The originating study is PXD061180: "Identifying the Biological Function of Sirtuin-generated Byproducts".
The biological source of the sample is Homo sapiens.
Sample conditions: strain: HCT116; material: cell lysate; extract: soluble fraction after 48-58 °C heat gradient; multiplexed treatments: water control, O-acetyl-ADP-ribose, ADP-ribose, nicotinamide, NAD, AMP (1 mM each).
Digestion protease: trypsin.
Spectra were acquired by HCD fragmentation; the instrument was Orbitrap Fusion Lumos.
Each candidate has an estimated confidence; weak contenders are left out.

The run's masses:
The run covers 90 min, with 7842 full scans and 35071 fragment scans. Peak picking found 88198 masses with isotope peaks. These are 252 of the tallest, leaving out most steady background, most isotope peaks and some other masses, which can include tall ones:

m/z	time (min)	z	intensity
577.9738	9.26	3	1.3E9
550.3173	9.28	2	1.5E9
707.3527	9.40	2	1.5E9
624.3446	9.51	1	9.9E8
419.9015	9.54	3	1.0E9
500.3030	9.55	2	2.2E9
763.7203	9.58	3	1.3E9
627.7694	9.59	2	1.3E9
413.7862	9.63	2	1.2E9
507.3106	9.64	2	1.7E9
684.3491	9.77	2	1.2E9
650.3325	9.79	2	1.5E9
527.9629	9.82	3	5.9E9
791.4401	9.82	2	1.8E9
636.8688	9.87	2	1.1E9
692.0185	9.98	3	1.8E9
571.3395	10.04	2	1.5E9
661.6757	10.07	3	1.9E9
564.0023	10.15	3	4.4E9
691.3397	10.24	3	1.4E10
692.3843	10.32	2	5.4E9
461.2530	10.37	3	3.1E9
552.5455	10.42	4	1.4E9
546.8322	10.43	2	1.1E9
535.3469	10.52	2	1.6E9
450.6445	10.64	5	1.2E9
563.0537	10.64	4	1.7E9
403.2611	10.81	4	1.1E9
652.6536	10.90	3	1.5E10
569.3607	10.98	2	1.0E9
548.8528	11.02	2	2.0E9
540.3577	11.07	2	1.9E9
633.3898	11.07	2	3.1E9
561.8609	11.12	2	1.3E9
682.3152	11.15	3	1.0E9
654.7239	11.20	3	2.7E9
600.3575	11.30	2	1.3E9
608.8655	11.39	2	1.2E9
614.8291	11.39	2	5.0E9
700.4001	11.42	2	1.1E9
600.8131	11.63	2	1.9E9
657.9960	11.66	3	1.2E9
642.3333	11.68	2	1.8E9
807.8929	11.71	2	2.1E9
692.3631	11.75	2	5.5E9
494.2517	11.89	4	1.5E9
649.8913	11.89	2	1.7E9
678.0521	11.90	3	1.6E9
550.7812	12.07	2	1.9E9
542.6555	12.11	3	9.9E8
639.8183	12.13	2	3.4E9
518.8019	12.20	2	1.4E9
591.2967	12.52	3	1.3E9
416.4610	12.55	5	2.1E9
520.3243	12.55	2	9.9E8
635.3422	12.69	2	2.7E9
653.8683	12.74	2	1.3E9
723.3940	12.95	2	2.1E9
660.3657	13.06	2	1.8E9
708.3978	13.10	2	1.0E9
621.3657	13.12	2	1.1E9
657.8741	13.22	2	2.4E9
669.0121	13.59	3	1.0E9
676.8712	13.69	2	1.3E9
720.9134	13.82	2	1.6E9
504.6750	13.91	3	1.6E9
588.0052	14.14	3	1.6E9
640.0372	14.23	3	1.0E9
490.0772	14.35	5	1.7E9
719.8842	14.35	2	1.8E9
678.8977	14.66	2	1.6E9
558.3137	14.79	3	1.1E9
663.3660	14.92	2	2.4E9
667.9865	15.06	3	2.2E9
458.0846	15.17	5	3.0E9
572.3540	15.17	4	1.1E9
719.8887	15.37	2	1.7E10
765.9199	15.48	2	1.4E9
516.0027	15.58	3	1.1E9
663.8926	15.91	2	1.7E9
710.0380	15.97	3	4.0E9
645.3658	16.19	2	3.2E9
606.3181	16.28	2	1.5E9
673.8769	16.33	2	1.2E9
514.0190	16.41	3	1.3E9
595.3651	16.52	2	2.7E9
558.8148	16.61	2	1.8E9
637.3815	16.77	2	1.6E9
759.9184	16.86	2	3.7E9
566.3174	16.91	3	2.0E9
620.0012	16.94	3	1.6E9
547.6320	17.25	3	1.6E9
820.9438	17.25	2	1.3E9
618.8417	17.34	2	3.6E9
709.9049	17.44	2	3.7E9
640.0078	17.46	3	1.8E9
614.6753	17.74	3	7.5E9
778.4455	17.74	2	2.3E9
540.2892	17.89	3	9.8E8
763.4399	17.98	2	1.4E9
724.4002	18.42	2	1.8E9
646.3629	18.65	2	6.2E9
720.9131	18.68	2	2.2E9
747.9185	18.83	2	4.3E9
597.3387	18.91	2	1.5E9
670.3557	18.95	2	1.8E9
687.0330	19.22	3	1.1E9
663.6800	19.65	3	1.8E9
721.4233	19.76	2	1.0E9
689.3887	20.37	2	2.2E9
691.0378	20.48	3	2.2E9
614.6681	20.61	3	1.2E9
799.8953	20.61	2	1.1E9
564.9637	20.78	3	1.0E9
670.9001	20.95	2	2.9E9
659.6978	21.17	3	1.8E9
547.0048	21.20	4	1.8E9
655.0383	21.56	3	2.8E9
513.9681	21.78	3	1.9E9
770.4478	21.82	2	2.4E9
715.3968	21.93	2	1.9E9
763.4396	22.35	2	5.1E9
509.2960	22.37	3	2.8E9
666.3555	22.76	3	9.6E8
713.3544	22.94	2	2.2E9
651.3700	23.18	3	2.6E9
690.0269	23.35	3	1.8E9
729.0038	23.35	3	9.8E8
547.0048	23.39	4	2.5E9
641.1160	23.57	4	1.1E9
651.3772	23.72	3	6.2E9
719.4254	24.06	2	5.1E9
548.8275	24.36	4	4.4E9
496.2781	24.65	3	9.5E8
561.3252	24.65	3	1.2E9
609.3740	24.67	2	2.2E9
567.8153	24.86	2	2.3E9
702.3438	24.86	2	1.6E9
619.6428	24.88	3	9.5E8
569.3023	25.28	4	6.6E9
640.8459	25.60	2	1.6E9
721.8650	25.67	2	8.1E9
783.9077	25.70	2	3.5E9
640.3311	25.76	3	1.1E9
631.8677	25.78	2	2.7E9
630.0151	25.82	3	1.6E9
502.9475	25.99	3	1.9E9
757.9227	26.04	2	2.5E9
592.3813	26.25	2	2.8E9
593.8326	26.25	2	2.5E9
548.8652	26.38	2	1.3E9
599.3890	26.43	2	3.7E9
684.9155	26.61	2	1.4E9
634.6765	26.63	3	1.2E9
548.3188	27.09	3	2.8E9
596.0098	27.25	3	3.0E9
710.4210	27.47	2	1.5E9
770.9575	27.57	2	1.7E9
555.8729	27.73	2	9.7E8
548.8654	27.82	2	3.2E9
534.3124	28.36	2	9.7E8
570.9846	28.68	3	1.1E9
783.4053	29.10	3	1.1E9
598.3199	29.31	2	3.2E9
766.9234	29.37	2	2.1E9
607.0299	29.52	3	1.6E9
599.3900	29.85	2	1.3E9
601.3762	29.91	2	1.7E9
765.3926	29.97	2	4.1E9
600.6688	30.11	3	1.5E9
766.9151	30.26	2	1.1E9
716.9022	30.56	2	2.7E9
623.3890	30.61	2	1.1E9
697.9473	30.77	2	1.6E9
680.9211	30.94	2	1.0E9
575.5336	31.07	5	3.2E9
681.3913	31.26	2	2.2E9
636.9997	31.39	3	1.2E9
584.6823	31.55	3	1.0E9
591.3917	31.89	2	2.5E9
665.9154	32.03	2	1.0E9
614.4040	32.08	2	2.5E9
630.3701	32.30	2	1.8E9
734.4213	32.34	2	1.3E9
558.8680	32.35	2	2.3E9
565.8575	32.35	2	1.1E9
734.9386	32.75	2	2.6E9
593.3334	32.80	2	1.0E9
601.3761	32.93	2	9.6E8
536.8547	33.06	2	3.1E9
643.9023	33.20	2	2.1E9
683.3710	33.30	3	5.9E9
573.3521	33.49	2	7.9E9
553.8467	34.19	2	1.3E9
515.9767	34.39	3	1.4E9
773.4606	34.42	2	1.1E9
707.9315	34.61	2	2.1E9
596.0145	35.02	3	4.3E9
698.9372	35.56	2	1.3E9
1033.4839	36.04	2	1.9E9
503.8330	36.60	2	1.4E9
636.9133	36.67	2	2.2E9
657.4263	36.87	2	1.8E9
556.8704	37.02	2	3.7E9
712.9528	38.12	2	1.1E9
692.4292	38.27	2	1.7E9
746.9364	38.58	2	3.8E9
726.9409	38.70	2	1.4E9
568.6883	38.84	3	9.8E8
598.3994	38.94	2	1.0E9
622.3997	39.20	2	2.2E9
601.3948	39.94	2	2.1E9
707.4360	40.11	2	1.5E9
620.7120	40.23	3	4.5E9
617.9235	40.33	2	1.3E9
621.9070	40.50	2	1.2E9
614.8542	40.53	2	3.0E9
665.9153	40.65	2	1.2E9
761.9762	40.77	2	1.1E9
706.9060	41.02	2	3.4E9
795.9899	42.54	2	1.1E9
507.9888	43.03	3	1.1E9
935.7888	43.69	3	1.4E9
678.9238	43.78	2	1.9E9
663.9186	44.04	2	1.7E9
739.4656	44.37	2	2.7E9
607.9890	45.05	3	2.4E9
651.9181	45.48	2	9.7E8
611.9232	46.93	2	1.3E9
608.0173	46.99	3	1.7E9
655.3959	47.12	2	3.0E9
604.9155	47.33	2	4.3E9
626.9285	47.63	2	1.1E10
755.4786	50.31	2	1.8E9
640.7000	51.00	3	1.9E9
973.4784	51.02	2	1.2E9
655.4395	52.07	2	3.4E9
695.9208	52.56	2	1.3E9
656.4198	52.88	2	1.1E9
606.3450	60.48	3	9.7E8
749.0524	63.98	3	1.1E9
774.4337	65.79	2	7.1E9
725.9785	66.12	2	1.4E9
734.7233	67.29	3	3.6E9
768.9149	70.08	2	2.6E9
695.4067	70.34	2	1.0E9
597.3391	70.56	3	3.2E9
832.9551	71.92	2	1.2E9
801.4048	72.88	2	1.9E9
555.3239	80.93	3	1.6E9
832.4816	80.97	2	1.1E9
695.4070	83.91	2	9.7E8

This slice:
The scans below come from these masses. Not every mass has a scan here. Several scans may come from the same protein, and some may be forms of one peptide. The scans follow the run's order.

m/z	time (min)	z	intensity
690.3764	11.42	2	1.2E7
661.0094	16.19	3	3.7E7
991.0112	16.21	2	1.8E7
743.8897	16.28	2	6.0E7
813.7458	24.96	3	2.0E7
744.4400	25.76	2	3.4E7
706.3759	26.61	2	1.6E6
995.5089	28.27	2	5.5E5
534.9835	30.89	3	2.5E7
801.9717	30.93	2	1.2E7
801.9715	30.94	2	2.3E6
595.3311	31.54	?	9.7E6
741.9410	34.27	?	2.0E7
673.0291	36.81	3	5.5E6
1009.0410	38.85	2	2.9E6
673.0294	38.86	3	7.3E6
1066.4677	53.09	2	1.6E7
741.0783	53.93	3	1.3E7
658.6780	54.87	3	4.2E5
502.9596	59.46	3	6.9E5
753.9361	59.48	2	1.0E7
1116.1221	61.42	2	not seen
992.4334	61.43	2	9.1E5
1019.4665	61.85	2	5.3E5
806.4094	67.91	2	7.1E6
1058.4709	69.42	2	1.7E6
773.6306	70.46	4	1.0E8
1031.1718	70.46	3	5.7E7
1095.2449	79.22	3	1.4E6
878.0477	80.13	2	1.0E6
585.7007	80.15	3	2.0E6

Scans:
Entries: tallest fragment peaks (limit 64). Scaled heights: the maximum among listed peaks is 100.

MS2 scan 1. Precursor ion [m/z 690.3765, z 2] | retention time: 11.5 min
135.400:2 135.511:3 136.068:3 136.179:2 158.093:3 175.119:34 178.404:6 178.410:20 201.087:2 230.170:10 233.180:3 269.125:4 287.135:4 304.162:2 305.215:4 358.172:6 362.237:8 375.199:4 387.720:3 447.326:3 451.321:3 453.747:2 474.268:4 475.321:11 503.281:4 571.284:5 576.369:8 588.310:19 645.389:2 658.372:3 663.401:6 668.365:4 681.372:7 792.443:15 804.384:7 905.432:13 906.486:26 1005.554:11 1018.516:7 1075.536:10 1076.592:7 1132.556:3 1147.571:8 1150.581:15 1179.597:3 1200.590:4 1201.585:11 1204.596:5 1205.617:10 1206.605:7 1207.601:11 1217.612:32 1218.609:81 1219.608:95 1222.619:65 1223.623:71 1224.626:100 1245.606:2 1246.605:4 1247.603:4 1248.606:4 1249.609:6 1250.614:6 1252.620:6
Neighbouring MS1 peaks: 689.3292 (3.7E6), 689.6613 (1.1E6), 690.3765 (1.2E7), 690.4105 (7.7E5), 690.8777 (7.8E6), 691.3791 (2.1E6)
Marked peaks: 175.12 (y_1+); 304.16 (y_2+); 375.20 (y_3+); 474.27 (y_4+); 588.31 (y_5+); 804.38 (y_7+); 905.43 (y_8+); 1018.52 (y_9+); 362.24 (b_1+); 475.32 (b_2+); 576.37 (b_3+); 663.40 (b_4+); 792.44 (b_5+); 906.49 (b_6+); 1005.55 (b_7+); 1076.59 (b_8+); 158.09 (y_1-NH3+); 287.14 (y_2-NH3+); 358.17 (y_3-NH3+); 571.28 (y_5-NH3+); 645.39 (b_4-H2O+); 447.33 (a_2+); 681.37 (precursor-H2O++); 305.22 (cleaved tag)
Likeliest peptide: [TMTpro]-GITSENVAER
How sure: almost certain
Source protein: 3-ketoacyl-CoA thiolase, peroxisomal (ACAA1, P09110)

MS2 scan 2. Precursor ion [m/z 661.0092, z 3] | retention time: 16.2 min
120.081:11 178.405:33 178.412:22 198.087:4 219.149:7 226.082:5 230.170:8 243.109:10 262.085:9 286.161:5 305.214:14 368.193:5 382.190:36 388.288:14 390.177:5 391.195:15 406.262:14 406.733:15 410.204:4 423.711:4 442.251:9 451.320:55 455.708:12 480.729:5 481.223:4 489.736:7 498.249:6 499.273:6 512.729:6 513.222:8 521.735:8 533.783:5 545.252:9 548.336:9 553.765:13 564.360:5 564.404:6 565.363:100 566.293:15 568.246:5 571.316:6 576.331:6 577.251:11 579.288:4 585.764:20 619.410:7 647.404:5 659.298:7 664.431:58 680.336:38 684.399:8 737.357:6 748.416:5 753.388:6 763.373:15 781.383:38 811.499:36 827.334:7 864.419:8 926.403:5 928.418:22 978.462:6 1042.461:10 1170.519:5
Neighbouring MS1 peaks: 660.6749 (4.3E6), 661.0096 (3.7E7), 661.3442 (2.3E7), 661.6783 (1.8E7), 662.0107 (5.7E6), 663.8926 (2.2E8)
Marked peaks: 451.32 (y_1+); 565.36 (y_2+); 664.43 (y_3+); 811.50 (y_4+); 406.26 (b_1+); 566.29 (b_2+); 680.34 (b_3+); 781.38 (b_4+); 928.42 (b_5+); 1042.46 (b_6+); 1170.52 (b_7+); 548.34 (y_2-NH3+); 647.40 (y_3-NH3+); 763.37 (b_4-H2O+); 864.42 (b_5-CH4SO+); 978.46 (b_6-CH4SO+); 753.39 (a_4+); 243.11 (int. NQ); 262.09 (int. M[Oxidation]N); 390.18 (int. NQF); 120.08 (imm F); 305.21 (cleaved tag)
Likeliest peptide: [TMTpro]-TC[Carbamidomethyl]NTM[Oxidation]NQFVNK[TMTpro]
How sure: almost certain
Source protein: COP9 signalosome complex subunit 6 (COPS6, Q7L5N1)

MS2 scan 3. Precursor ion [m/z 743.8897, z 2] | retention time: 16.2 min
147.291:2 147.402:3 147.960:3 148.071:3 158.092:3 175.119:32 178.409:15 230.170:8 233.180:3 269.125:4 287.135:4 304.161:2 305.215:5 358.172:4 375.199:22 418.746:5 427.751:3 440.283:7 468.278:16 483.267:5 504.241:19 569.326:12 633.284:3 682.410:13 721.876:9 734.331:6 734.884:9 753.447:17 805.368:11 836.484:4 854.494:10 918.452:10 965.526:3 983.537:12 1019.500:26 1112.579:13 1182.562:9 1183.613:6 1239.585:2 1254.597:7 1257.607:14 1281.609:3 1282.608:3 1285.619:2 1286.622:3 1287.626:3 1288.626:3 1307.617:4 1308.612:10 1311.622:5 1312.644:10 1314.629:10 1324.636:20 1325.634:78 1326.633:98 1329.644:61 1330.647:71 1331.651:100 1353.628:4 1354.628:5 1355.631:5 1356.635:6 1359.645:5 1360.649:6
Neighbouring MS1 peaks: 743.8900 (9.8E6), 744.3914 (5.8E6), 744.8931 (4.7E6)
Marked peaks: 175.12 (y_1+); 304.16 (y_2+); 375.20 (y_3+); 504.24 (y_4+); 633.28 (y_5+); 734.33 (y_6+); 805.37 (y_7+); 918.45 (y_8+); 1019.50 (y_9+); 468.28 (b_1+); 569.33 (b_2+); 682.41 (b_3+); 753.45 (b_4+); 854.49 (b_5+); 983.54 (b_6+); 1112.58 (b_7+); 1183.61 (b_8+); 158.09 (y_1-NH3+); 287.14 (y_2-NH3+); 358.17 (y_3-NH3+); 836.48 (b_5-H2O+); 965.53 (b_6-H2O+); 440.28 (a_1+); 734.88 (precursor-H2O++); 305.22 (cleaved tag)
Likeliest peptide: [TMTpro]-YTLATEEAER
How sure: almost certain
Source protein: COP9 signalosome complex subunit 6 (COPS6, Q7L5N1)

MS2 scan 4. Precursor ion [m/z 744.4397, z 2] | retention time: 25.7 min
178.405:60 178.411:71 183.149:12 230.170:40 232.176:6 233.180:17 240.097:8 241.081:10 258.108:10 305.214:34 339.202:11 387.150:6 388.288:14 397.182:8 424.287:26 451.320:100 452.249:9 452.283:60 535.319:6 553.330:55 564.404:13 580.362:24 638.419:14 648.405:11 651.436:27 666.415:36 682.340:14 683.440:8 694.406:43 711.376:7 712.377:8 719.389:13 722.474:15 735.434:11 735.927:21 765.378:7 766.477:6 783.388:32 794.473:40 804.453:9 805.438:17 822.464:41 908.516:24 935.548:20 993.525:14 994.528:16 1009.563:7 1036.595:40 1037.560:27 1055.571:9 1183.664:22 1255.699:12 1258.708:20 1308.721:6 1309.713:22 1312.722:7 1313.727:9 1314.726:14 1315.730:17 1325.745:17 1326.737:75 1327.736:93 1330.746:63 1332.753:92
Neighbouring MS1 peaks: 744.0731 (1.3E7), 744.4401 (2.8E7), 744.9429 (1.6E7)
Marked peaks: 451.32 (y_1+); 580.36 (y_2+); 694.41 (y_3+); 822.46 (y_4+); 935.55 (y_5+); 1036.60 (y_6+); 452.28 (b_1+); 553.33 (b_2+); 666.42 (b_3+); 794.47 (b_4+); 908.52 (b_5+); 1037.56 (b_6+); 804.45 (y_4-H2O+); 805.44 (y_4-NH3+); 535.32 (b_2-H2O+); 648.41 (b_3-H2O+); 424.29 (a_1+); 638.42 (a_3+); 766.48 (a_4+); 1009.56 (a_6+); 735.43 (precursor-H2O++); 735.93 (precursor-NH3++); 305.21 (cleaved tag)
Likeliest peptide: [TMTpro]-FTIQNEK[TMTpro]
How sure: almost certain
Source protein: Phospholipid scramblase 1 (PLSCR1, O15162)
Further peaks fit a co-eluting peptide: [TMTpro]-M[Oxidation]TETPIQEEQASIK[TMTpro] (3+), giving 564.40 (y_2+); 651.44 (y_3+); 682.34 (b_3+); 722.47 (y_4+); 783.39 (b_4+); 993.53 (b_6+)

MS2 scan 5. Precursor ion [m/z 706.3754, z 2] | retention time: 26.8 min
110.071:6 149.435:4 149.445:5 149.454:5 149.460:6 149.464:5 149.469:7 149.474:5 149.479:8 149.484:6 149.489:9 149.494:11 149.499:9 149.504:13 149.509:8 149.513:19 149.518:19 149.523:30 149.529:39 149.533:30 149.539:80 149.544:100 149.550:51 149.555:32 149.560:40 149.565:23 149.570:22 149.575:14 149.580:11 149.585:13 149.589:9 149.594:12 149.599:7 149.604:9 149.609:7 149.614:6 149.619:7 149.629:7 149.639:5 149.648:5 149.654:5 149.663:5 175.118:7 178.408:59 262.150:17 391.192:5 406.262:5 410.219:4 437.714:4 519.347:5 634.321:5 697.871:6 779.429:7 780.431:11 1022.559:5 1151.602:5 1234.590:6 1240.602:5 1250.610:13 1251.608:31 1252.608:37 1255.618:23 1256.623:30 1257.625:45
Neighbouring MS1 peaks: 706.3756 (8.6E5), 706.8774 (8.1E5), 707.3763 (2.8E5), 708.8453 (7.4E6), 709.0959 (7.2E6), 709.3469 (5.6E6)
Marked peaks: 175.12 (y_1+); 262.15 (y_2+); 391.19 (y_3+); 406.26 (b_1+); 519.35 (b_2+); 779.43 (b_4+)
Likeliest peptide: [TMTpro]-TIMEIEESR
How sure: highly likely
Source protein: Inhibitor of Bruton tyrosine kinase (IBTK, Q9P2D0)

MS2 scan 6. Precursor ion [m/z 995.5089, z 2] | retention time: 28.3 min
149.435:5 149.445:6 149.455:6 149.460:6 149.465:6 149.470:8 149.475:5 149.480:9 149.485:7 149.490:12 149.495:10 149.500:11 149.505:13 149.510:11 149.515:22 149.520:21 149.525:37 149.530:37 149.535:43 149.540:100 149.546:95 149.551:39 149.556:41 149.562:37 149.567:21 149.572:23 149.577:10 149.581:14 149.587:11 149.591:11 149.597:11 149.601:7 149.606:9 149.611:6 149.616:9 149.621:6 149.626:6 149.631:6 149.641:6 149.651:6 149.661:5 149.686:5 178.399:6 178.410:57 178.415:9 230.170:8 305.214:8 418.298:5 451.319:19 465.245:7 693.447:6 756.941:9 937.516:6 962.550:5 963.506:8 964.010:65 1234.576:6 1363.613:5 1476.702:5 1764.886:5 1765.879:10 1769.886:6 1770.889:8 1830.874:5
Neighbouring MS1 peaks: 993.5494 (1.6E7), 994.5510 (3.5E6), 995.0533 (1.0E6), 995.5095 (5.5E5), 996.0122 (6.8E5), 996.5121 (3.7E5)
Marked peaks: none
Likeliest peptide: no peptide assigned

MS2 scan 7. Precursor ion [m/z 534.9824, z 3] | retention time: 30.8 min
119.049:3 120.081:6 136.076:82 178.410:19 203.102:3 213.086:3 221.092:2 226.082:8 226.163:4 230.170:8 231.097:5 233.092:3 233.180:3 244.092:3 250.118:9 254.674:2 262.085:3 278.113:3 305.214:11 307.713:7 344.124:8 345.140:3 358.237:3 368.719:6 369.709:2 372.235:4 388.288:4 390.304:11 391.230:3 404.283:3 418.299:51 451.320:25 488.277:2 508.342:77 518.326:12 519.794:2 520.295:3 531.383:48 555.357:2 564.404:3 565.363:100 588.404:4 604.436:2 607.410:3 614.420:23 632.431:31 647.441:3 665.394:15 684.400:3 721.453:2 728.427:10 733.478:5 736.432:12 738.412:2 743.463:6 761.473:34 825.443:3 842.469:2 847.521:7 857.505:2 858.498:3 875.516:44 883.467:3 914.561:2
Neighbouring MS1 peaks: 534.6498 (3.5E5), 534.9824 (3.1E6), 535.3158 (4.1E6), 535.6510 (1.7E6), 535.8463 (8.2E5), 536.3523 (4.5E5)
Marked peaks: 451.32 (y_1+); 226.16 (y_1++); 508.34 (y_2+); 254.67 (y_2++); 565.36 (y_3+); 728.43 (y_4+); 842.47 (y_5+); 418.30 (b_1+); 531.38 (b_2+); 632.43 (b_3+); 761.47 (b_4+); 875.52 (b_5+); 825.44 (y_5-NH3+); 614.42 (b_3-H2O+); 743.46 (b_4-H2O+); 857.51 (b_5-H2O+); 858.50 (b_5-NH3+); 390.30 (a_1+); 604.44 (a_3+); 733.48 (a_4+); 847.52 (a_5+); 203.10 (int. TE-CO); 213.09 (int. TE-H2O); 221.09 (int. YG); 226.08 (int. EN-H2O); 231.10 (int. TE); 244.09 (int. EN); 250.12 (int. NY-CO); 278.11 (int. NY); 345.14 (int. TEN); 136.08 (imm Y); 305.21 (cleaved tag)
Likeliest peptide: [TMTpro]-ILTENYGGK[TMTpro]
How sure: almost certain
Source protein: Threonine--tRNA ligase 1, cytoplasmic (TARS1, P26639)

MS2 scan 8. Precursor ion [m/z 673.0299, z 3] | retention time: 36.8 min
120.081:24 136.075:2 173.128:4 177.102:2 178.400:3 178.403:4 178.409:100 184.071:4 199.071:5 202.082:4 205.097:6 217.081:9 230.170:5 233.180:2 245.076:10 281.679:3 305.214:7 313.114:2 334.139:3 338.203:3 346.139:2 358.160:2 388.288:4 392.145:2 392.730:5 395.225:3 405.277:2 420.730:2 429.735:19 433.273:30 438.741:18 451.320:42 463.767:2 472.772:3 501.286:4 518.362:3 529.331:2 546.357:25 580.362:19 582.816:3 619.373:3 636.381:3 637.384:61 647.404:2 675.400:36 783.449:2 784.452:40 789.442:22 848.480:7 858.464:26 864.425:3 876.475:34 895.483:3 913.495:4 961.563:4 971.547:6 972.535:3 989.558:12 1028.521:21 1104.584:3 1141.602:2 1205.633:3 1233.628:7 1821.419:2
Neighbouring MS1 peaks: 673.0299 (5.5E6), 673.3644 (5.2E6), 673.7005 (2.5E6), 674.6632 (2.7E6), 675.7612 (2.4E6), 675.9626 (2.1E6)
Marked peaks: 451.32 (y_1+); 580.36 (y_2+); 637.38 (y_3+); 784.45 (y_4+); 392.73 (y_4++); 913.50 (y_5+); 1028.52 (y_6+); 1141.60 (y_7+); 433.27 (b_1+); 546.36 (b_2+); 675.40 (b_3+); 789.44 (b_4+); 876.48 (b_5+); 989.56 (b_6+); 1104.58 (b_7+); 1233.63 (b_8+); 281.68 (y_2-H2O++); 619.37 (y_3-H2O+); 895.48 (y_5-H2O+); 529.33 (b_2-NH3+); 858.46 (b_5-H2O+); 971.55 (b_6-H2O+); 972.54 (b_6-NH3+); 405.28 (a_1+); 518.36 (a_2+); 647.40 (a_3+); 848.48 (a_5+); 961.56 (a_6+); 1205.63 (a_8+); 177.10 (int. FG-CO); 184.07 (int. NS-H2O); 202.08 (int. NS); 205.10 (int. FG); 217.08 (int. N[Deamidated]E-CO); 245.08 (int. N[Deamidated]E); 334.14 (int. EFG); 358.16 (int. LN[Deamidated]E); 392.15 (int. N[Deamidated]EF); 120.08 (imm F); 305.21 (cleaved tag)
Likeliest peptide: [TMTpro]-QLENSLN[Deamidated]EFGEK[TMTpro]
How sure: almost certain
Source protein: Threonine--tRNA ligase 1, cytoplasmic (TARS1, P26639)

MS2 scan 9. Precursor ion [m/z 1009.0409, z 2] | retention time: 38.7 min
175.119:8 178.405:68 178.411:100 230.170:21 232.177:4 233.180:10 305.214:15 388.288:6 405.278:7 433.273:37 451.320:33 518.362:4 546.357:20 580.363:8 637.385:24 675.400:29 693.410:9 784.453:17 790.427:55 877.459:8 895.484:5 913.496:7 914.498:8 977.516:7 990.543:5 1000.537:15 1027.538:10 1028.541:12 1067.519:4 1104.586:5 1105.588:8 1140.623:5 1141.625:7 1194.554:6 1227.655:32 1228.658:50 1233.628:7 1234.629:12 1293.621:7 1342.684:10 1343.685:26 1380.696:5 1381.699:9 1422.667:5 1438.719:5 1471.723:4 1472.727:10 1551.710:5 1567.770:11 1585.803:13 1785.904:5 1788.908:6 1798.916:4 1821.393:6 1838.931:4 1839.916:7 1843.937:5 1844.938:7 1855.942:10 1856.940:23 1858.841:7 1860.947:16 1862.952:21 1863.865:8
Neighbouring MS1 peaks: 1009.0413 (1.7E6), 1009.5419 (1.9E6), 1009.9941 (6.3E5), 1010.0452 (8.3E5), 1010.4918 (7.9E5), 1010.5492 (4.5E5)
Same neutral mass as scan 8, in a different charge state, but 2 min later. A modification may sit on another residue here, which would move the fragments between the two sites. The peaks in common include that scan's b_3+, b_7+, b_8+, y_1+, y_2+, y_3+, y_4+ and y_5+.
Marked peaks: 451.32 (y_1+); 580.36 (y_2+); 637.39 (y_3+); 784.45 (y_4+); 913.50 (y_5+); 1027.54 (y_6+); 1140.62 (y_7+); 1227.66 (y_8+); 1342.68 (y_9+); 1471.72 (y_10+); 433.27 (b_1+); 546.36 (b_2+); 675.40 (b_3+); 790.43 (b_4+); 877.46 (b_5+); 990.54 (b_6+); 1104.59 (b_7+); 1233.63 (b_8+); 1380.70 (b_9+); 895.48 (y_5-H2O+); 1567.77 (y_11-NH3+); 405.28 (a_1+); 518.36 (a_2+); 305.21 (cleaved tag); 914.50 (y_5+ 13C); 1028.54 (y_6+ 13C); 1141.63 (y_7+ 13C)
Likeliest peptide: [TMTpro]-QLEN[Deamidated]SLNEFGEK[TMTpro]
How sure: almost certain
Source protein: Threonine--tRNA ligase 1, cytoplasmic (TARS1, P26639)

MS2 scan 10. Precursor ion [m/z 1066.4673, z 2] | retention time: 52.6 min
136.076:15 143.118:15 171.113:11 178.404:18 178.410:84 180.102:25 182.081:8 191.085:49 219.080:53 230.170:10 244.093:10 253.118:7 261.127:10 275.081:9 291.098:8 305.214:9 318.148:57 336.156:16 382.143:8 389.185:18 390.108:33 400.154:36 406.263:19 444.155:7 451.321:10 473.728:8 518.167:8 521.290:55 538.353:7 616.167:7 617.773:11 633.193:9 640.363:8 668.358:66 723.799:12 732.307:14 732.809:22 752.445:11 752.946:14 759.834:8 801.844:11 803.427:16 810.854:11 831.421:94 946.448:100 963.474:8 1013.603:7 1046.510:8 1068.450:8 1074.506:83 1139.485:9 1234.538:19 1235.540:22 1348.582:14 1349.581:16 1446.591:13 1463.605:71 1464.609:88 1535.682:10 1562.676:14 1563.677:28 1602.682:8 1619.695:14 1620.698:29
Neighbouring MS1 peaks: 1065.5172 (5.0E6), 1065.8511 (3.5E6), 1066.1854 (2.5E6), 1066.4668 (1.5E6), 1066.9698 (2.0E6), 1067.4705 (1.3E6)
Marked peaks: 182.08 (y_1+); 253.12 (y_2+); 400.15 (y_3+); 406.26 (b_1+); 521.29 (b_2+); 668.36 (b_3+); 831.42 (b_4+); 946.45 (b_5+); 1074.51 (b_6+); 1234.54 (b_7+); 1348.58 (b_8+); 1463.61 (b_9+); 1562.68 (b_10+); 1619.70 (b_11+); 336.16 (y_3-CH4SO+); 382.14 (y_3-H2O+); 1446.59 (b_9-NH3+); 1602.68 (b_11-NH3+); 640.36 (a_3+); 803.43 (a_4+); 1046.51 (a_6+); 143.12 (int. GL-CO); 171.11 (int. GL); 191.09 (int. M[Oxidation]A-CO); 219.08 (int. M[Oxidation]A); 244.09 (int. DQ); 261.13 (int. LM[Oxidation]); 275.08 (int. C[Carbamidomethyl]N); 318.15 (int. GLM[Oxidation]); 389.19 (int. GLM[Oxidation]A); 390.11 (int. C[Carbamidomethyl]ND); 518.17 (int. DQC[Carbamidomethyl]N); 136.08 (imm Y); 305.21 (cleaved tag); 1235.54 (b_7+ 13C); 1349.58 (b_8+ 13C); 1464.61 (b_9+ 13C)
Likeliest peptide: [TMTpro]-TDFYDQC[Carbamidomethyl]NDVGLM[Oxidation]AY
How sure: almost certain
Source protein: COP9 signalosome complex subunit 6 (COPS6, Q7L5N1)

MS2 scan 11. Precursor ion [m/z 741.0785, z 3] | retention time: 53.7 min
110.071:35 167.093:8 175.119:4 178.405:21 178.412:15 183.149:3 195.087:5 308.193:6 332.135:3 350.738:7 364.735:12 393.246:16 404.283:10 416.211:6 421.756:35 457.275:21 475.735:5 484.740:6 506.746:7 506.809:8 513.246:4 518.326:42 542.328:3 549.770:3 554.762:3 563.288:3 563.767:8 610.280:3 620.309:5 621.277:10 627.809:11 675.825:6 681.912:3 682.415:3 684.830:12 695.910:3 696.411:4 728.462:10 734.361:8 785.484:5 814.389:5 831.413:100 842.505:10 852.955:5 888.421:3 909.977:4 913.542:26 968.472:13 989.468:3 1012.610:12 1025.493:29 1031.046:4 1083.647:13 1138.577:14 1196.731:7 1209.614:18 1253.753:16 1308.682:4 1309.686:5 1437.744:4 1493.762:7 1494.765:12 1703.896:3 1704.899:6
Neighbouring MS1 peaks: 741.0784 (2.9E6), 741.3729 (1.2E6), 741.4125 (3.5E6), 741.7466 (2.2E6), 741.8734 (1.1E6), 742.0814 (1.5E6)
Marked peaks: 175.12 (y_1+); 621.28 (y_6+); 734.36 (y_7+); 831.41 (y_8+); 416.21 (y_8++); 968.47 (y_9+); 484.74 (y_9++); 1025.49 (y_10+); 513.25 (y_10++); 1138.58 (y_11+); 1209.61 (y_12+); 1308.68 (y_13+); 1493.76 (y_16+); 1703.90 (y_18+); 404.28 (b_1+); 518.33 (b_2+); 728.46 (b_4+); 785.48 (b_5+); 842.51 (b_6+); 913.54 (b_7+); 1012.61 (b_8+); 1083.65 (b_9+); 1196.73 (b_10+); 1253.75 (b_11+); 695.91 (b_12++); 814.39 (y_8-NH3+); 475.74 (y_9-H2O++); 167.09 (int. GH-CO); 195.09 (int. GH); 110.07 (imm H); 696.41 (b_12++ 13C); 1309.69 (y_13+ 13C); 1494.77 (y_16+ 13C)
Likeliest peptide: [TMTpro]-VNPLGGAVALGHPLGC[Carbamidomethyl]TGAR
How sure: almost certain
Source protein: 3-ketoacyl-CoA thiolase, peroxisomal (ACAA1, P09110)

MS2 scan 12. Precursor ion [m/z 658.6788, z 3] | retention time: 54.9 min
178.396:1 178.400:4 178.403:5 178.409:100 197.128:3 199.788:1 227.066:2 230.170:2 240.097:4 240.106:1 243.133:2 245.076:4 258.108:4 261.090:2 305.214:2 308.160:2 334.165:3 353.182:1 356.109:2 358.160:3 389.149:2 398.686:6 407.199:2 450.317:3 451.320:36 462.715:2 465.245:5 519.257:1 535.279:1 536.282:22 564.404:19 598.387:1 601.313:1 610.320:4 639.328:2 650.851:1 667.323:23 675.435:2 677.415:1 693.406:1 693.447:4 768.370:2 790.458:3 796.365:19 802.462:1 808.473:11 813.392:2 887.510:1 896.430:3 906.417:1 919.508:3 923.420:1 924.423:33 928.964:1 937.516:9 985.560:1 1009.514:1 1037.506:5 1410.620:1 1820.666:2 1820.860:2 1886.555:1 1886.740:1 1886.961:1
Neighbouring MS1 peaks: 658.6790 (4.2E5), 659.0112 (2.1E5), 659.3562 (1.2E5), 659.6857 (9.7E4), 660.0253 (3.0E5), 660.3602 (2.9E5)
Marked peaks: 451.32 (y_1+); 564.40 (y_2+); 693.45 (y_3+); 808.47 (y_4+); 937.52 (y_5+); 465.25 (b_1+); 536.28 (b_2+); 667.32 (b_3+); 796.37 (b_4+); 924.42 (b_5+); 1037.51 (b_6+); 1410.62 (b_9+); 675.44 (y_3-H2O+); 790.46 (y_4-H2O+); 919.51 (y_5-H2O+); 906.42 (b_5-H2O+); 639.33 (a_3+); 768.37 (a_4+); 896.43 (a_5+); 1009.51 (a_6+); 227.07 (int. ED-H2O); 240.10 (int. EQ-H2O); 243.13 (int. IE); 245.08 (int. ED); 258.11 (int. EQ); 261.09 (int. ME); 358.16 (int. IED); 389.15 (int. MEQ); 305.21 (cleaved tag)
Likeliest peptide: [TMTpro]-C[Carbamidomethyl]AMEQIEDEIK[TMTpro]
How sure: almost certain
Source protein: Threonine--tRNA ligase 1, cytoplasmic (TARS1, P26639)

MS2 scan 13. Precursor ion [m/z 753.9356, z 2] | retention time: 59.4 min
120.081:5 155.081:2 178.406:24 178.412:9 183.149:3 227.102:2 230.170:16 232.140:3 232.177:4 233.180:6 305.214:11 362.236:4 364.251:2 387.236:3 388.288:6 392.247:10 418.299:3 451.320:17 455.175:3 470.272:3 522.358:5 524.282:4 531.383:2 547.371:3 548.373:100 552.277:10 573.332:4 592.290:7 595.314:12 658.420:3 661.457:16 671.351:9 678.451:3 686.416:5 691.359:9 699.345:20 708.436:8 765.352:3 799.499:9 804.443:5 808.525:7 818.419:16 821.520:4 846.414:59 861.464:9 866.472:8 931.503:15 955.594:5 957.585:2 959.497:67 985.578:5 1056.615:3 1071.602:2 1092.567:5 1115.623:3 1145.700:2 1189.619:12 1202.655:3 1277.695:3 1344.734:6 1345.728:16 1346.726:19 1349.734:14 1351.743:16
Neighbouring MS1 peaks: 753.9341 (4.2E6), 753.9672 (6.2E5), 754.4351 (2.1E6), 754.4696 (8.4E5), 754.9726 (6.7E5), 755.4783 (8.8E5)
Marked peaks: 451.32 (y_1+); 548.37 (y_2+); 661.46 (y_3+); 808.53 (y_4+); 955.59 (y_5+); 1115.62 (y_6+); 392.25 (b_1+); 552.28 (b_2+); 699.35 (b_3+); 846.41 (b_4+); 959.50 (b_5+); 364.25 (a_1+); 524.28 (a_2+); 671.35 (a_3+); 818.42 (a_4+); 931.50 (a_5+); 455.18 (int. C[Carbamidomethyl]FF); 120.08 (imm F); 305.21 (cleaved tag)
Likeliest peptide: [TMTpro]-SC[Carbamidomethyl]FFLPK[TMTpro]
How sure: almost certain
Source protein: Threonine--tRNA ligase 1, cytoplasmic (TARS1, P26639)

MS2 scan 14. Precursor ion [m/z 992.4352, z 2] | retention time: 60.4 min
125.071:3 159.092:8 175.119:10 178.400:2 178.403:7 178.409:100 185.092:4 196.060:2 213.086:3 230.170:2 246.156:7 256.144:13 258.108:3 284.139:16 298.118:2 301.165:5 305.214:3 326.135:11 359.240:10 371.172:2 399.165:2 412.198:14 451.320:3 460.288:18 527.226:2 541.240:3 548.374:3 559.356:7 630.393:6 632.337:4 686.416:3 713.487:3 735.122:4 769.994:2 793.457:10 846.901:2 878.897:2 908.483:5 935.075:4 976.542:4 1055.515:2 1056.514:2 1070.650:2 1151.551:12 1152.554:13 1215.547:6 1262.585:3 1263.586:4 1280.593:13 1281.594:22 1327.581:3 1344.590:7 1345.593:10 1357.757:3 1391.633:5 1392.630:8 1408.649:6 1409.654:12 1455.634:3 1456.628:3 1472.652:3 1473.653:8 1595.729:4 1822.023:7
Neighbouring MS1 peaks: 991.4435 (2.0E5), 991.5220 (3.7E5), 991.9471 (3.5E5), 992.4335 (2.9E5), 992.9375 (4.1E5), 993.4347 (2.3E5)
Marked peaks: 175.12 (y_1+); 246.16 (y_2+); 359.24 (y_3+); 460.29 (y_4+); 559.36 (y_5+); 630.39 (y_6+); 793.46 (y_7+); 908.48 (y_8+); 1055.52 (y_9+); 1215.55 (y_10+); 1344.59 (y_11+); 1472.65 (y_12+); 326.14 (b_3+); 1151.55 (y_10-CH4SO+); 1280.59 (y_11-CH4SO+); 1408.65 (y_12-CH4SO+); 1455.63 (y_12-NH3+); 399.17 (int. DPW); 412.20 (int. PWQ); 527.23 (int. DPWQ); 541.24 (int. PWQE); 159.09 (imm W); 1056.51 (y_9+ 13C); 1152.55 (y_10-CH4SO+ 13C); 1345.59 (y_11+ 13C); 1456.63 (y_12-NH3+ 13C)
Likeliest peptide: [Acetyl]-ADPWQEC[Carbamidomethyl]M[Oxidation]DYAVTLAR
How sure: almost certain
Source protein: Inositol monophosphatase 1 (IMPA1, P29218)

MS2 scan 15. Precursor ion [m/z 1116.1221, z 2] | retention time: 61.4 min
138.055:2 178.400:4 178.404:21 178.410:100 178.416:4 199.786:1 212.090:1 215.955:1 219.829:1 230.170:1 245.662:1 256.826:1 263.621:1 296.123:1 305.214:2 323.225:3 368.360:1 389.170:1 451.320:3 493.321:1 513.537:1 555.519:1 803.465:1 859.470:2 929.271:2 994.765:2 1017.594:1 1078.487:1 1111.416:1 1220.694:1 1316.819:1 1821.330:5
Marked peaks: none
Likeliest peptide: none found

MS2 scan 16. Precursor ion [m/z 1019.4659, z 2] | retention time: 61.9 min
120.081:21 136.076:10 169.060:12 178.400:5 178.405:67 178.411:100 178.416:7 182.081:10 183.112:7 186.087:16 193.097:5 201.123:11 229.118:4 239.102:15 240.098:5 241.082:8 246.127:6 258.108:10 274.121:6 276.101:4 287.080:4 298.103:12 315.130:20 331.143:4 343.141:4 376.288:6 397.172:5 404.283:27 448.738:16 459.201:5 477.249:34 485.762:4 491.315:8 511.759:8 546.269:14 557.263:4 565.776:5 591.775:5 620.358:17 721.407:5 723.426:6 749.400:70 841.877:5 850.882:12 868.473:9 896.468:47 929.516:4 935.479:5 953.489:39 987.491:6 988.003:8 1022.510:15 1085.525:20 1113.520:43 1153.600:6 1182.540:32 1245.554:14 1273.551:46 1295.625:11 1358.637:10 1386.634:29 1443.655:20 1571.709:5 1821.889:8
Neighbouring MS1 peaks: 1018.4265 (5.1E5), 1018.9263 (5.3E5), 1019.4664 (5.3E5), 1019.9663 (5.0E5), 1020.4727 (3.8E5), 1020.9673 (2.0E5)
Marked peaks: 182.08 (y_1+); 239.10 (y_2+); 404.28 (b_1+); 491.32 (b_2+); 620.36 (b_3+); 749.40 (b_4+); 896.47 (b_5+); 953.49 (b_6+); 1113.52 (b_7+); 1273.55 (b_8+); 1386.63 (b_9+); 1443.66 (b_10+); 1571.71 (b_11+); 935.48 (b_6-H2O+); 376.29 (a_1+); 721.41 (a_4+); 868.47 (a_5+); 1085.53 (a_7+); 1245.55 (a_8+); 1358.64 (a_9+); 186.09 (int. GQ); 201.12 (int. EV-CO); 229.12 (int. EV); 240.10 (int. QE-H2O); 246.13 (int. C[Carbamidomethyl]L-CO); 258.11 (int. QE); 274.12 (int. C[Carbamidomethyl]L); 315.13 (int. GQE); 331.14 (int. C[Carbamidomethyl]LG); 459.20 (int. C[Carbamidomethyl]LGQ); 120.08 (imm F); 136.08 (imm Y)
Likeliest peptide: [TMTpro]-VSEEFGC[Carbamidomethyl]C[Carbamidomethyl]LGQEVGY
How sure: almost certain
Source protein: ATP-dependent RNA helicase DHX8 (DHX8, Q14562)

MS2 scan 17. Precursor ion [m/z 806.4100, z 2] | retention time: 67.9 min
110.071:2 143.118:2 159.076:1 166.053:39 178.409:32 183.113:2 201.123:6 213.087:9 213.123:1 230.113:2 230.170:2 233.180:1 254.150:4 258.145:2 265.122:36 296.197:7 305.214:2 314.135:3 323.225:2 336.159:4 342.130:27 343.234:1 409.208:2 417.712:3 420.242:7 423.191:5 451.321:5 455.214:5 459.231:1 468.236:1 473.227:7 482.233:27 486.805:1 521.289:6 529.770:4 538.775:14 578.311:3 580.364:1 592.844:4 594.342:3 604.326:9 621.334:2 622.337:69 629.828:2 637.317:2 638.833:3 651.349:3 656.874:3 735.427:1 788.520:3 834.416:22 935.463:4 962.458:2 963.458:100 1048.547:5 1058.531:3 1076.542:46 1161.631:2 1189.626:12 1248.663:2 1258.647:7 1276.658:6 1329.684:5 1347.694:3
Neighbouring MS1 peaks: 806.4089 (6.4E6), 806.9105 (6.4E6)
Marked peaks: 166.05 (y_1+); 265.12 (y_2+); 336.16 (y_3+); 423.19 (y_4+); 420.24 (b_1+); 521.29 (b_2+); 622.34 (b_3+); 834.42 (b_5+); 963.46 (b_6+); 1076.54 (b_7+); 1189.63 (b_8+); 1276.66 (b_9+); 1347.69 (b_10+); 201.12 (y_2-CH4SO+); 604.33 (b_3-H2O+); 1058.53 (b_7-H2O+); 1258.65 (b_9-H2O+); 1329.68 (b_10-H2O+); 594.34 (a_3+); 935.46 (a_6+); 1048.55 (a_7+); 1161.63 (a_8+); 1248.66 (a_9+); 159.08 (int. SA); 213.09 (int. PD); 258.15 (int. SAV); 314.14 (int. TPD); 342.13 (int. PDE); 455.21 (int. PDEL); 305.21 (cleaved tag)
Likeliest peptide: [TMTpro]-DTTPDELLSAVM[Oxidation]
How sure: almost certain
Source protein: 3-ketoacyl-CoA thiolase, peroxisomal (ACAA1, P09110)

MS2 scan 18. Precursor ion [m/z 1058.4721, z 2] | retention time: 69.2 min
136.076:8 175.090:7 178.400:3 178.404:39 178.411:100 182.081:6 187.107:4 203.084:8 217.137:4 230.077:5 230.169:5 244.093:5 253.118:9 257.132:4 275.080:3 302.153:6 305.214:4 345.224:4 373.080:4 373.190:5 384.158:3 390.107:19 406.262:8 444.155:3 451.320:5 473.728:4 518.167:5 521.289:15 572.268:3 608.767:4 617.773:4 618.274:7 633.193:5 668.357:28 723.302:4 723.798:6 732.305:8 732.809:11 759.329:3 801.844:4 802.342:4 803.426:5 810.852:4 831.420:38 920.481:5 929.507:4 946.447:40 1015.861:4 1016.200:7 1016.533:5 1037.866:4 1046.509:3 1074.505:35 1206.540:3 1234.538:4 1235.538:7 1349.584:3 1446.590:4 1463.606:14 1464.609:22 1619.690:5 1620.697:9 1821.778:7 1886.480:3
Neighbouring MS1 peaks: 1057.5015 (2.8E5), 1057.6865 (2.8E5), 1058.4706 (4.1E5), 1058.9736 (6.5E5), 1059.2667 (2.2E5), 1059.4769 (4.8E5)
Relative to scan 10, the neutral mass is about 15.99 Da lighter. The peaks in common include that scan's b_4+, b_5+, b_6+, b_7+, b_9+, b_11+, y_1+ and y_2+. Moved by the same mass: scan 10's y_3+ to 384.16.
Marked peaks: 182.08 (y_1+); 253.12 (y_2+); 384.16 (y_3+); 406.26 (b_1+); 521.29 (b_2+); 668.36 (b_3+); 831.42 (b_4+); 946.45 (b_5+); 1074.51 (b_6+); 1234.54 (b_7+); 1463.61 (b_9+); 1619.69 (b_11+); 1446.59 (b_9-NH3+); 803.43 (a_4+); 1046.51 (a_6+); 1206.54 (a_7+); 302.15 (int. GLM); 373.19 (int. GLMA); 390.11 (int. C[Carbamidomethyl]ND); 518.17 (int. DQC[Carbamidomethyl]N); 136.08 (imm Y); 305.21 (cleaved tag); 1464.61 (b_9+ 13C); 1620.70 (b_11+ 13C)
Likeliest peptide: [TMTpro]-TDFYDQC[Carbamidomethyl]NDVGLMAY
How sure: almost certain
Source protein: COP9 signalosome complex subunit 6 (COPS6, Q7L5N1)

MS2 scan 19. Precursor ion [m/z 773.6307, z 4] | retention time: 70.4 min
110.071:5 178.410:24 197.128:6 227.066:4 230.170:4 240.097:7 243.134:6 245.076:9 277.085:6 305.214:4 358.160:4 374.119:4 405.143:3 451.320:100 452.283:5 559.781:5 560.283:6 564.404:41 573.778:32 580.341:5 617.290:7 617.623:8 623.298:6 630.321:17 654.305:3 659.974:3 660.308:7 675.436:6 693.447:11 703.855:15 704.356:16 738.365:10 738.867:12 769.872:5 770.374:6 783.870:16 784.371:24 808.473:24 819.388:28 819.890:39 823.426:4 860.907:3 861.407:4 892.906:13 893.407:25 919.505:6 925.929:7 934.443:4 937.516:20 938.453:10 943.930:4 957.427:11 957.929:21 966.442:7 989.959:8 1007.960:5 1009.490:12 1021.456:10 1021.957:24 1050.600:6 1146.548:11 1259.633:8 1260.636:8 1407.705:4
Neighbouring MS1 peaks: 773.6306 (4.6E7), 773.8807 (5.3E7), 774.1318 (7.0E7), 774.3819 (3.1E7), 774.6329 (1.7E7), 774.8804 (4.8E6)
Compared with scan 12, this peptide measures about 1117.48 Da heavier. Recurring here: scan 12's y_1+, y_2+, y_3+, y_4+ and y_5+.
Marked peaks: 451.32 (y_1+); 564.40 (y_2+); 693.45 (y_3+); 808.47 (y_4+); 937.52 (y_5+); 1050.60 (y_6+); 452.28 (b_1+); 580.34 (b_2+); 823.43 (b_4+); 938.45 (b_5+); 1009.49 (b_6+); 1146.55 (b_7+); 573.78 (b_7++); 1259.63 (b_8+); 630.32 (b_8++); 703.86 (b_9++); 783.87 (b_10++); 819.39 (b_11++); 892.91 (b_12++); 957.43 (b_13++); 1021.46 (b_14++); 675.44 (y_3-H2O+); 919.51 (y_5-H2O+); 227.07 (int. ED-H2O); 243.13 (int. IE); 245.08 (int. ED); 277.09 (int. M[Oxidation]E); 358.16 (int. IED); 374.12 (int. EDE); 405.14 (int. M[Oxidation]EQ); 110.07 (imm H); 305.21 (cleaved tag); 704.36 (b_9++ 13C); 784.37 (b_10++ 13C); 819.89 (b_11++ 13C); 893.41 (b_12++ 13C); 957.93 (b_13++ 13C); 1021.96 (b_14++ 13C); 1260.64 (b_8+ 13C)
Likeliest peptide: [TMTpro]-FQQDDAHIFC[Carbamidomethyl]AM[Oxidation]EQIEDEIK[TMTpro]
How sure: almost certain
Source protein: Threonine--tRNA ligase 1, cytoplasmic (TARS1, P26639)

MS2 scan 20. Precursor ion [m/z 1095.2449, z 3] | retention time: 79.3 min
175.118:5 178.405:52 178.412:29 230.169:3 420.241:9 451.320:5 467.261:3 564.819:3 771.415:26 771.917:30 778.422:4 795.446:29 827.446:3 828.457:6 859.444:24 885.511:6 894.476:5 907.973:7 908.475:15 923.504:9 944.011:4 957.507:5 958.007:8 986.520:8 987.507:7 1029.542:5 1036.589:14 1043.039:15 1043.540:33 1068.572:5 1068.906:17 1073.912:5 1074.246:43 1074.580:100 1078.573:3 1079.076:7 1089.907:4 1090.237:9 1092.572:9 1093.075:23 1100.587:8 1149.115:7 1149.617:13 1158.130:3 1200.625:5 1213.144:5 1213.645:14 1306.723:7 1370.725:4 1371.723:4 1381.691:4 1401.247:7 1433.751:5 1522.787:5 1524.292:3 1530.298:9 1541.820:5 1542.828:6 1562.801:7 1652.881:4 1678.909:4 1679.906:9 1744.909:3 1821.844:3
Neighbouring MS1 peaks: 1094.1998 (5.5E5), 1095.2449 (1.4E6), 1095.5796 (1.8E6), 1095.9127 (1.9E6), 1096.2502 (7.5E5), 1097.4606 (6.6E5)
Marked peaks: 175.12 (y_1+); 859.44 (y_9+); 987.51 (y_10+); 1100.59 (y_11+); 1370.73 (y_14+); 420.24 (b_1+); 564.82 (b_7++); 1541.82 (b_11+); 771.42 (b_11++); 907.97 (b_13++); 957.51 (b_14++); 1043.04 (b_16++); 1092.57 (b_17++); 1149.12 (b_18++); 1213.14 (b_19++); 795.45 (y_9-CH4SO+); 923.50 (y_10-CH4SO+); 1036.59 (y_11-CH4SO+); 1306.72 (y_14-CH4SO+); 1678.91 (y_17-CH4SO+); 885.51 (b_5-NH3+); 1073.91 (precursor-CH4SO+++); 771.92 (b_11++ 13C); 958.01 (b_14++ 13C); 1043.54 (b_16++ 13C); 1149.62 (b_18++ 13C); 1213.65 (b_19++ 13C); 1371.72 (y_14+ 13C); 1542.83 (b_11+ 13C)
Likeliest peptide: [TMTpro]-DVNLRPEQLGDIC[Carbamidomethyl]VGNVLQPGAGAIM[Oxidation]AR
How sure: highly likely
Source protein: 3-ketoacyl-CoA thiolase, peroxisomal (ACAA1, P09110)

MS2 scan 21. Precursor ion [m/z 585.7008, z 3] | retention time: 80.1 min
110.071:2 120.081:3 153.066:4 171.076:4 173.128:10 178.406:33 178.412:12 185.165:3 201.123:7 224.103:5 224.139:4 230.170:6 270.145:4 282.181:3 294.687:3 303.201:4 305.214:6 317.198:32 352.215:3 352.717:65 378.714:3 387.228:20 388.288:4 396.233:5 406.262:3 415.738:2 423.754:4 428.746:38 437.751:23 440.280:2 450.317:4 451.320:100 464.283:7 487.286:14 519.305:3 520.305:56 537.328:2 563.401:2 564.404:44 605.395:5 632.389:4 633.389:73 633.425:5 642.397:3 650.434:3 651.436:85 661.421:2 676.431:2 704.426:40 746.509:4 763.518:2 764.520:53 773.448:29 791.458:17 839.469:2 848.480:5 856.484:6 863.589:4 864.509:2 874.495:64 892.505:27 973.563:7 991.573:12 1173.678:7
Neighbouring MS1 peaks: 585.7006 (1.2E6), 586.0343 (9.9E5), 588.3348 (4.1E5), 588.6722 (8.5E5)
Marked peaks: 451.32 (y_1+); 564.40 (y_2+); 651.44 (y_3+); 764.52 (y_4+); 863.59 (y_5+); 406.26 (b_1+); 520.31 (b_2+); 633.39 (b_3+); 704.43 (b_4+); 791.46 (b_5+); 892.51 (b_6+); 991.57 (b_7+); 633.43 (y_3-H2O+); 746.51 (y_4-H2O+); 773.45 (b_5-H2O+); 874.50 (b_6-H2O+); 973.56 (b_7-H2O+); 1173.68 (b_9-H2O+); 605.40 (a_3+); 676.43 (a_4+); 864.51 (a_6+); 173.13 (int. TV-CO); 201.12 (int. TV); 305.21 (cleaved tag)
Likeliest peptide: [TMTpro]-TNLASTVLSLK[TMTpro]
How sure: almost certain
Source protein: ATP-dependent RNA helicase DHX8 (DHX8, Q14562)

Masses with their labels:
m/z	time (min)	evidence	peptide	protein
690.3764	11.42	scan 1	[TMTpro]-GITSENVAER	ACAA1
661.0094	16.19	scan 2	[TMTpro]-TC[Carbamidomethyl]NTM[Oxidation]NQFVNK[TMTpro]	COPS6
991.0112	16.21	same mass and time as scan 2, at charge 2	[TMTpro]-TC[Carbamidomethyl]NTM[Oxidation]NQFVNK[TMTpro]	COPS6
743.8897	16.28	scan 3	[TMTpro]-YTLATEEAER	COPS6
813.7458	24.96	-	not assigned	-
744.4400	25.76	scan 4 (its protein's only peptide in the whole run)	[TMTpro]-FTIQNEK[TMTpro]	PLSCR1 (rests on one peptide)
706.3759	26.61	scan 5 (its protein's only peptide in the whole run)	[TMTpro]-TIMEIEESR	IBTK (rests on one peptide)
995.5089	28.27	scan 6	not assigned	-
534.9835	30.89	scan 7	[TMTpro]-ILTENYGGK[TMTpro]	TARS1
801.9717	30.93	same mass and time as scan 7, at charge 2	[TMTpro]-ILTENYGGK[TMTpro]	TARS1
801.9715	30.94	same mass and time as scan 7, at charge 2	[TMTpro]-ILTENYGGK[TMTpro]	TARS1
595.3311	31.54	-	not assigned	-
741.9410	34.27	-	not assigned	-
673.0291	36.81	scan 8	[TMTpro]-QLENSLN[Deamidated]EFGEK[TMTpro]	TARS1
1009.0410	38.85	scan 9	[TMTpro]-QLEN[Deamidated]SLNEFGEK[TMTpro]	TARS1
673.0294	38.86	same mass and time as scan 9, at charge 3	[TMTpro]-QLEN[Deamidated]SLNEFGEK[TMTpro]	TARS1
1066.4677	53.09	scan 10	[TMTpro]-TDFYDQC[Carbamidomethyl]NDVGLM[Oxidation]AY	COPS6
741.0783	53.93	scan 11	[TMTpro]-VNPLGGAVALGHPLGC[Carbamidomethyl]TGAR	ACAA1
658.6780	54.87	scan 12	[TMTpro]-C[Carbamidomethyl]AMEQIEDEIK[TMTpro]	TARS1
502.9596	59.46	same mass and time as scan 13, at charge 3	[TMTpro]-SC[Carbamidomethyl]FFLPK[TMTpro]	TARS1
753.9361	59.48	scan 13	[TMTpro]-SC[Carbamidomethyl]FFLPK[TMTpro]	TARS1
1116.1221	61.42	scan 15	not assigned	-
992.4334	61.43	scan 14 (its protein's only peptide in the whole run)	[Acetyl]-ADPWQEC[Carbamidomethyl]M[Oxidation]DYAVTLAR	IMPA1 (rests on one peptide)
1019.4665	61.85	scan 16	[TMTpro]-VSEEFGC[Carbamidomethyl]C[Carbamidomethyl]LGQEVGY	DHX8
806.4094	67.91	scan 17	[TMTpro]-DTTPDELLSAVM[Oxidation]	ACAA1
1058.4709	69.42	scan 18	[TMTpro]-TDFYDQC[Carbamidomethyl]NDVGLMAY	COPS6
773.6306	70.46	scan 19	[TMTpro]-FQQDDAHIFC[Carbamidomethyl]AM[Oxidation]EQIEDEIK[TMTpro]	TARS1
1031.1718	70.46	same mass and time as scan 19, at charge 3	[TMTpro]-FQQDDAHIFC[Carbamidomethyl]AM[Oxidation]EQIEDEIK[TMTpro]	TARS1
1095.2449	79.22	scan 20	[TMTpro]-DVNLRPEQLGDIC[Carbamidomethyl]VGNVLQPGAGAIM[Oxidation]AR	ACAA1
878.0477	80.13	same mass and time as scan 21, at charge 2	[TMTpro]-TNLASTVLSLK[TMTpro]	DHX8
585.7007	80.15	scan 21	[TMTpro]-TNLASTVLSLK[TMTpro]	DHX8

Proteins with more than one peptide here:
- Scans 1, 11, 17 and 20: 4 peptides of 3-ketoacyl-CoA thiolase, peroxisomal (ACAA1, P09110). These scans cover residues 58-69, 75-102, 182-191 and 366-385 of its 424 residues.
- Scans 2, 3, 10 and 18: 3 peptides of COP9 signalosome complex subunit 6 (COPS6, Q7L5N1). These scans cover residues 188-197, 277-291 and 298-308 of its 327 residues.
- Scans 7, 8, 9, 12, 13 and 19: 5 peptides of Threonine--tRNA ligase 1, cytoplasmic (TARS1, P26639). These scans cover residues 342-348, 458-477, 518-529 and 603-611 of its 723 residues.
- Scans 16 and 21: 2 peptides of ATP-dependent RNA helicase DHX8 (DHX8, Q14562). These scans cover residues 630-644 and 923-933 of its 1220 residues.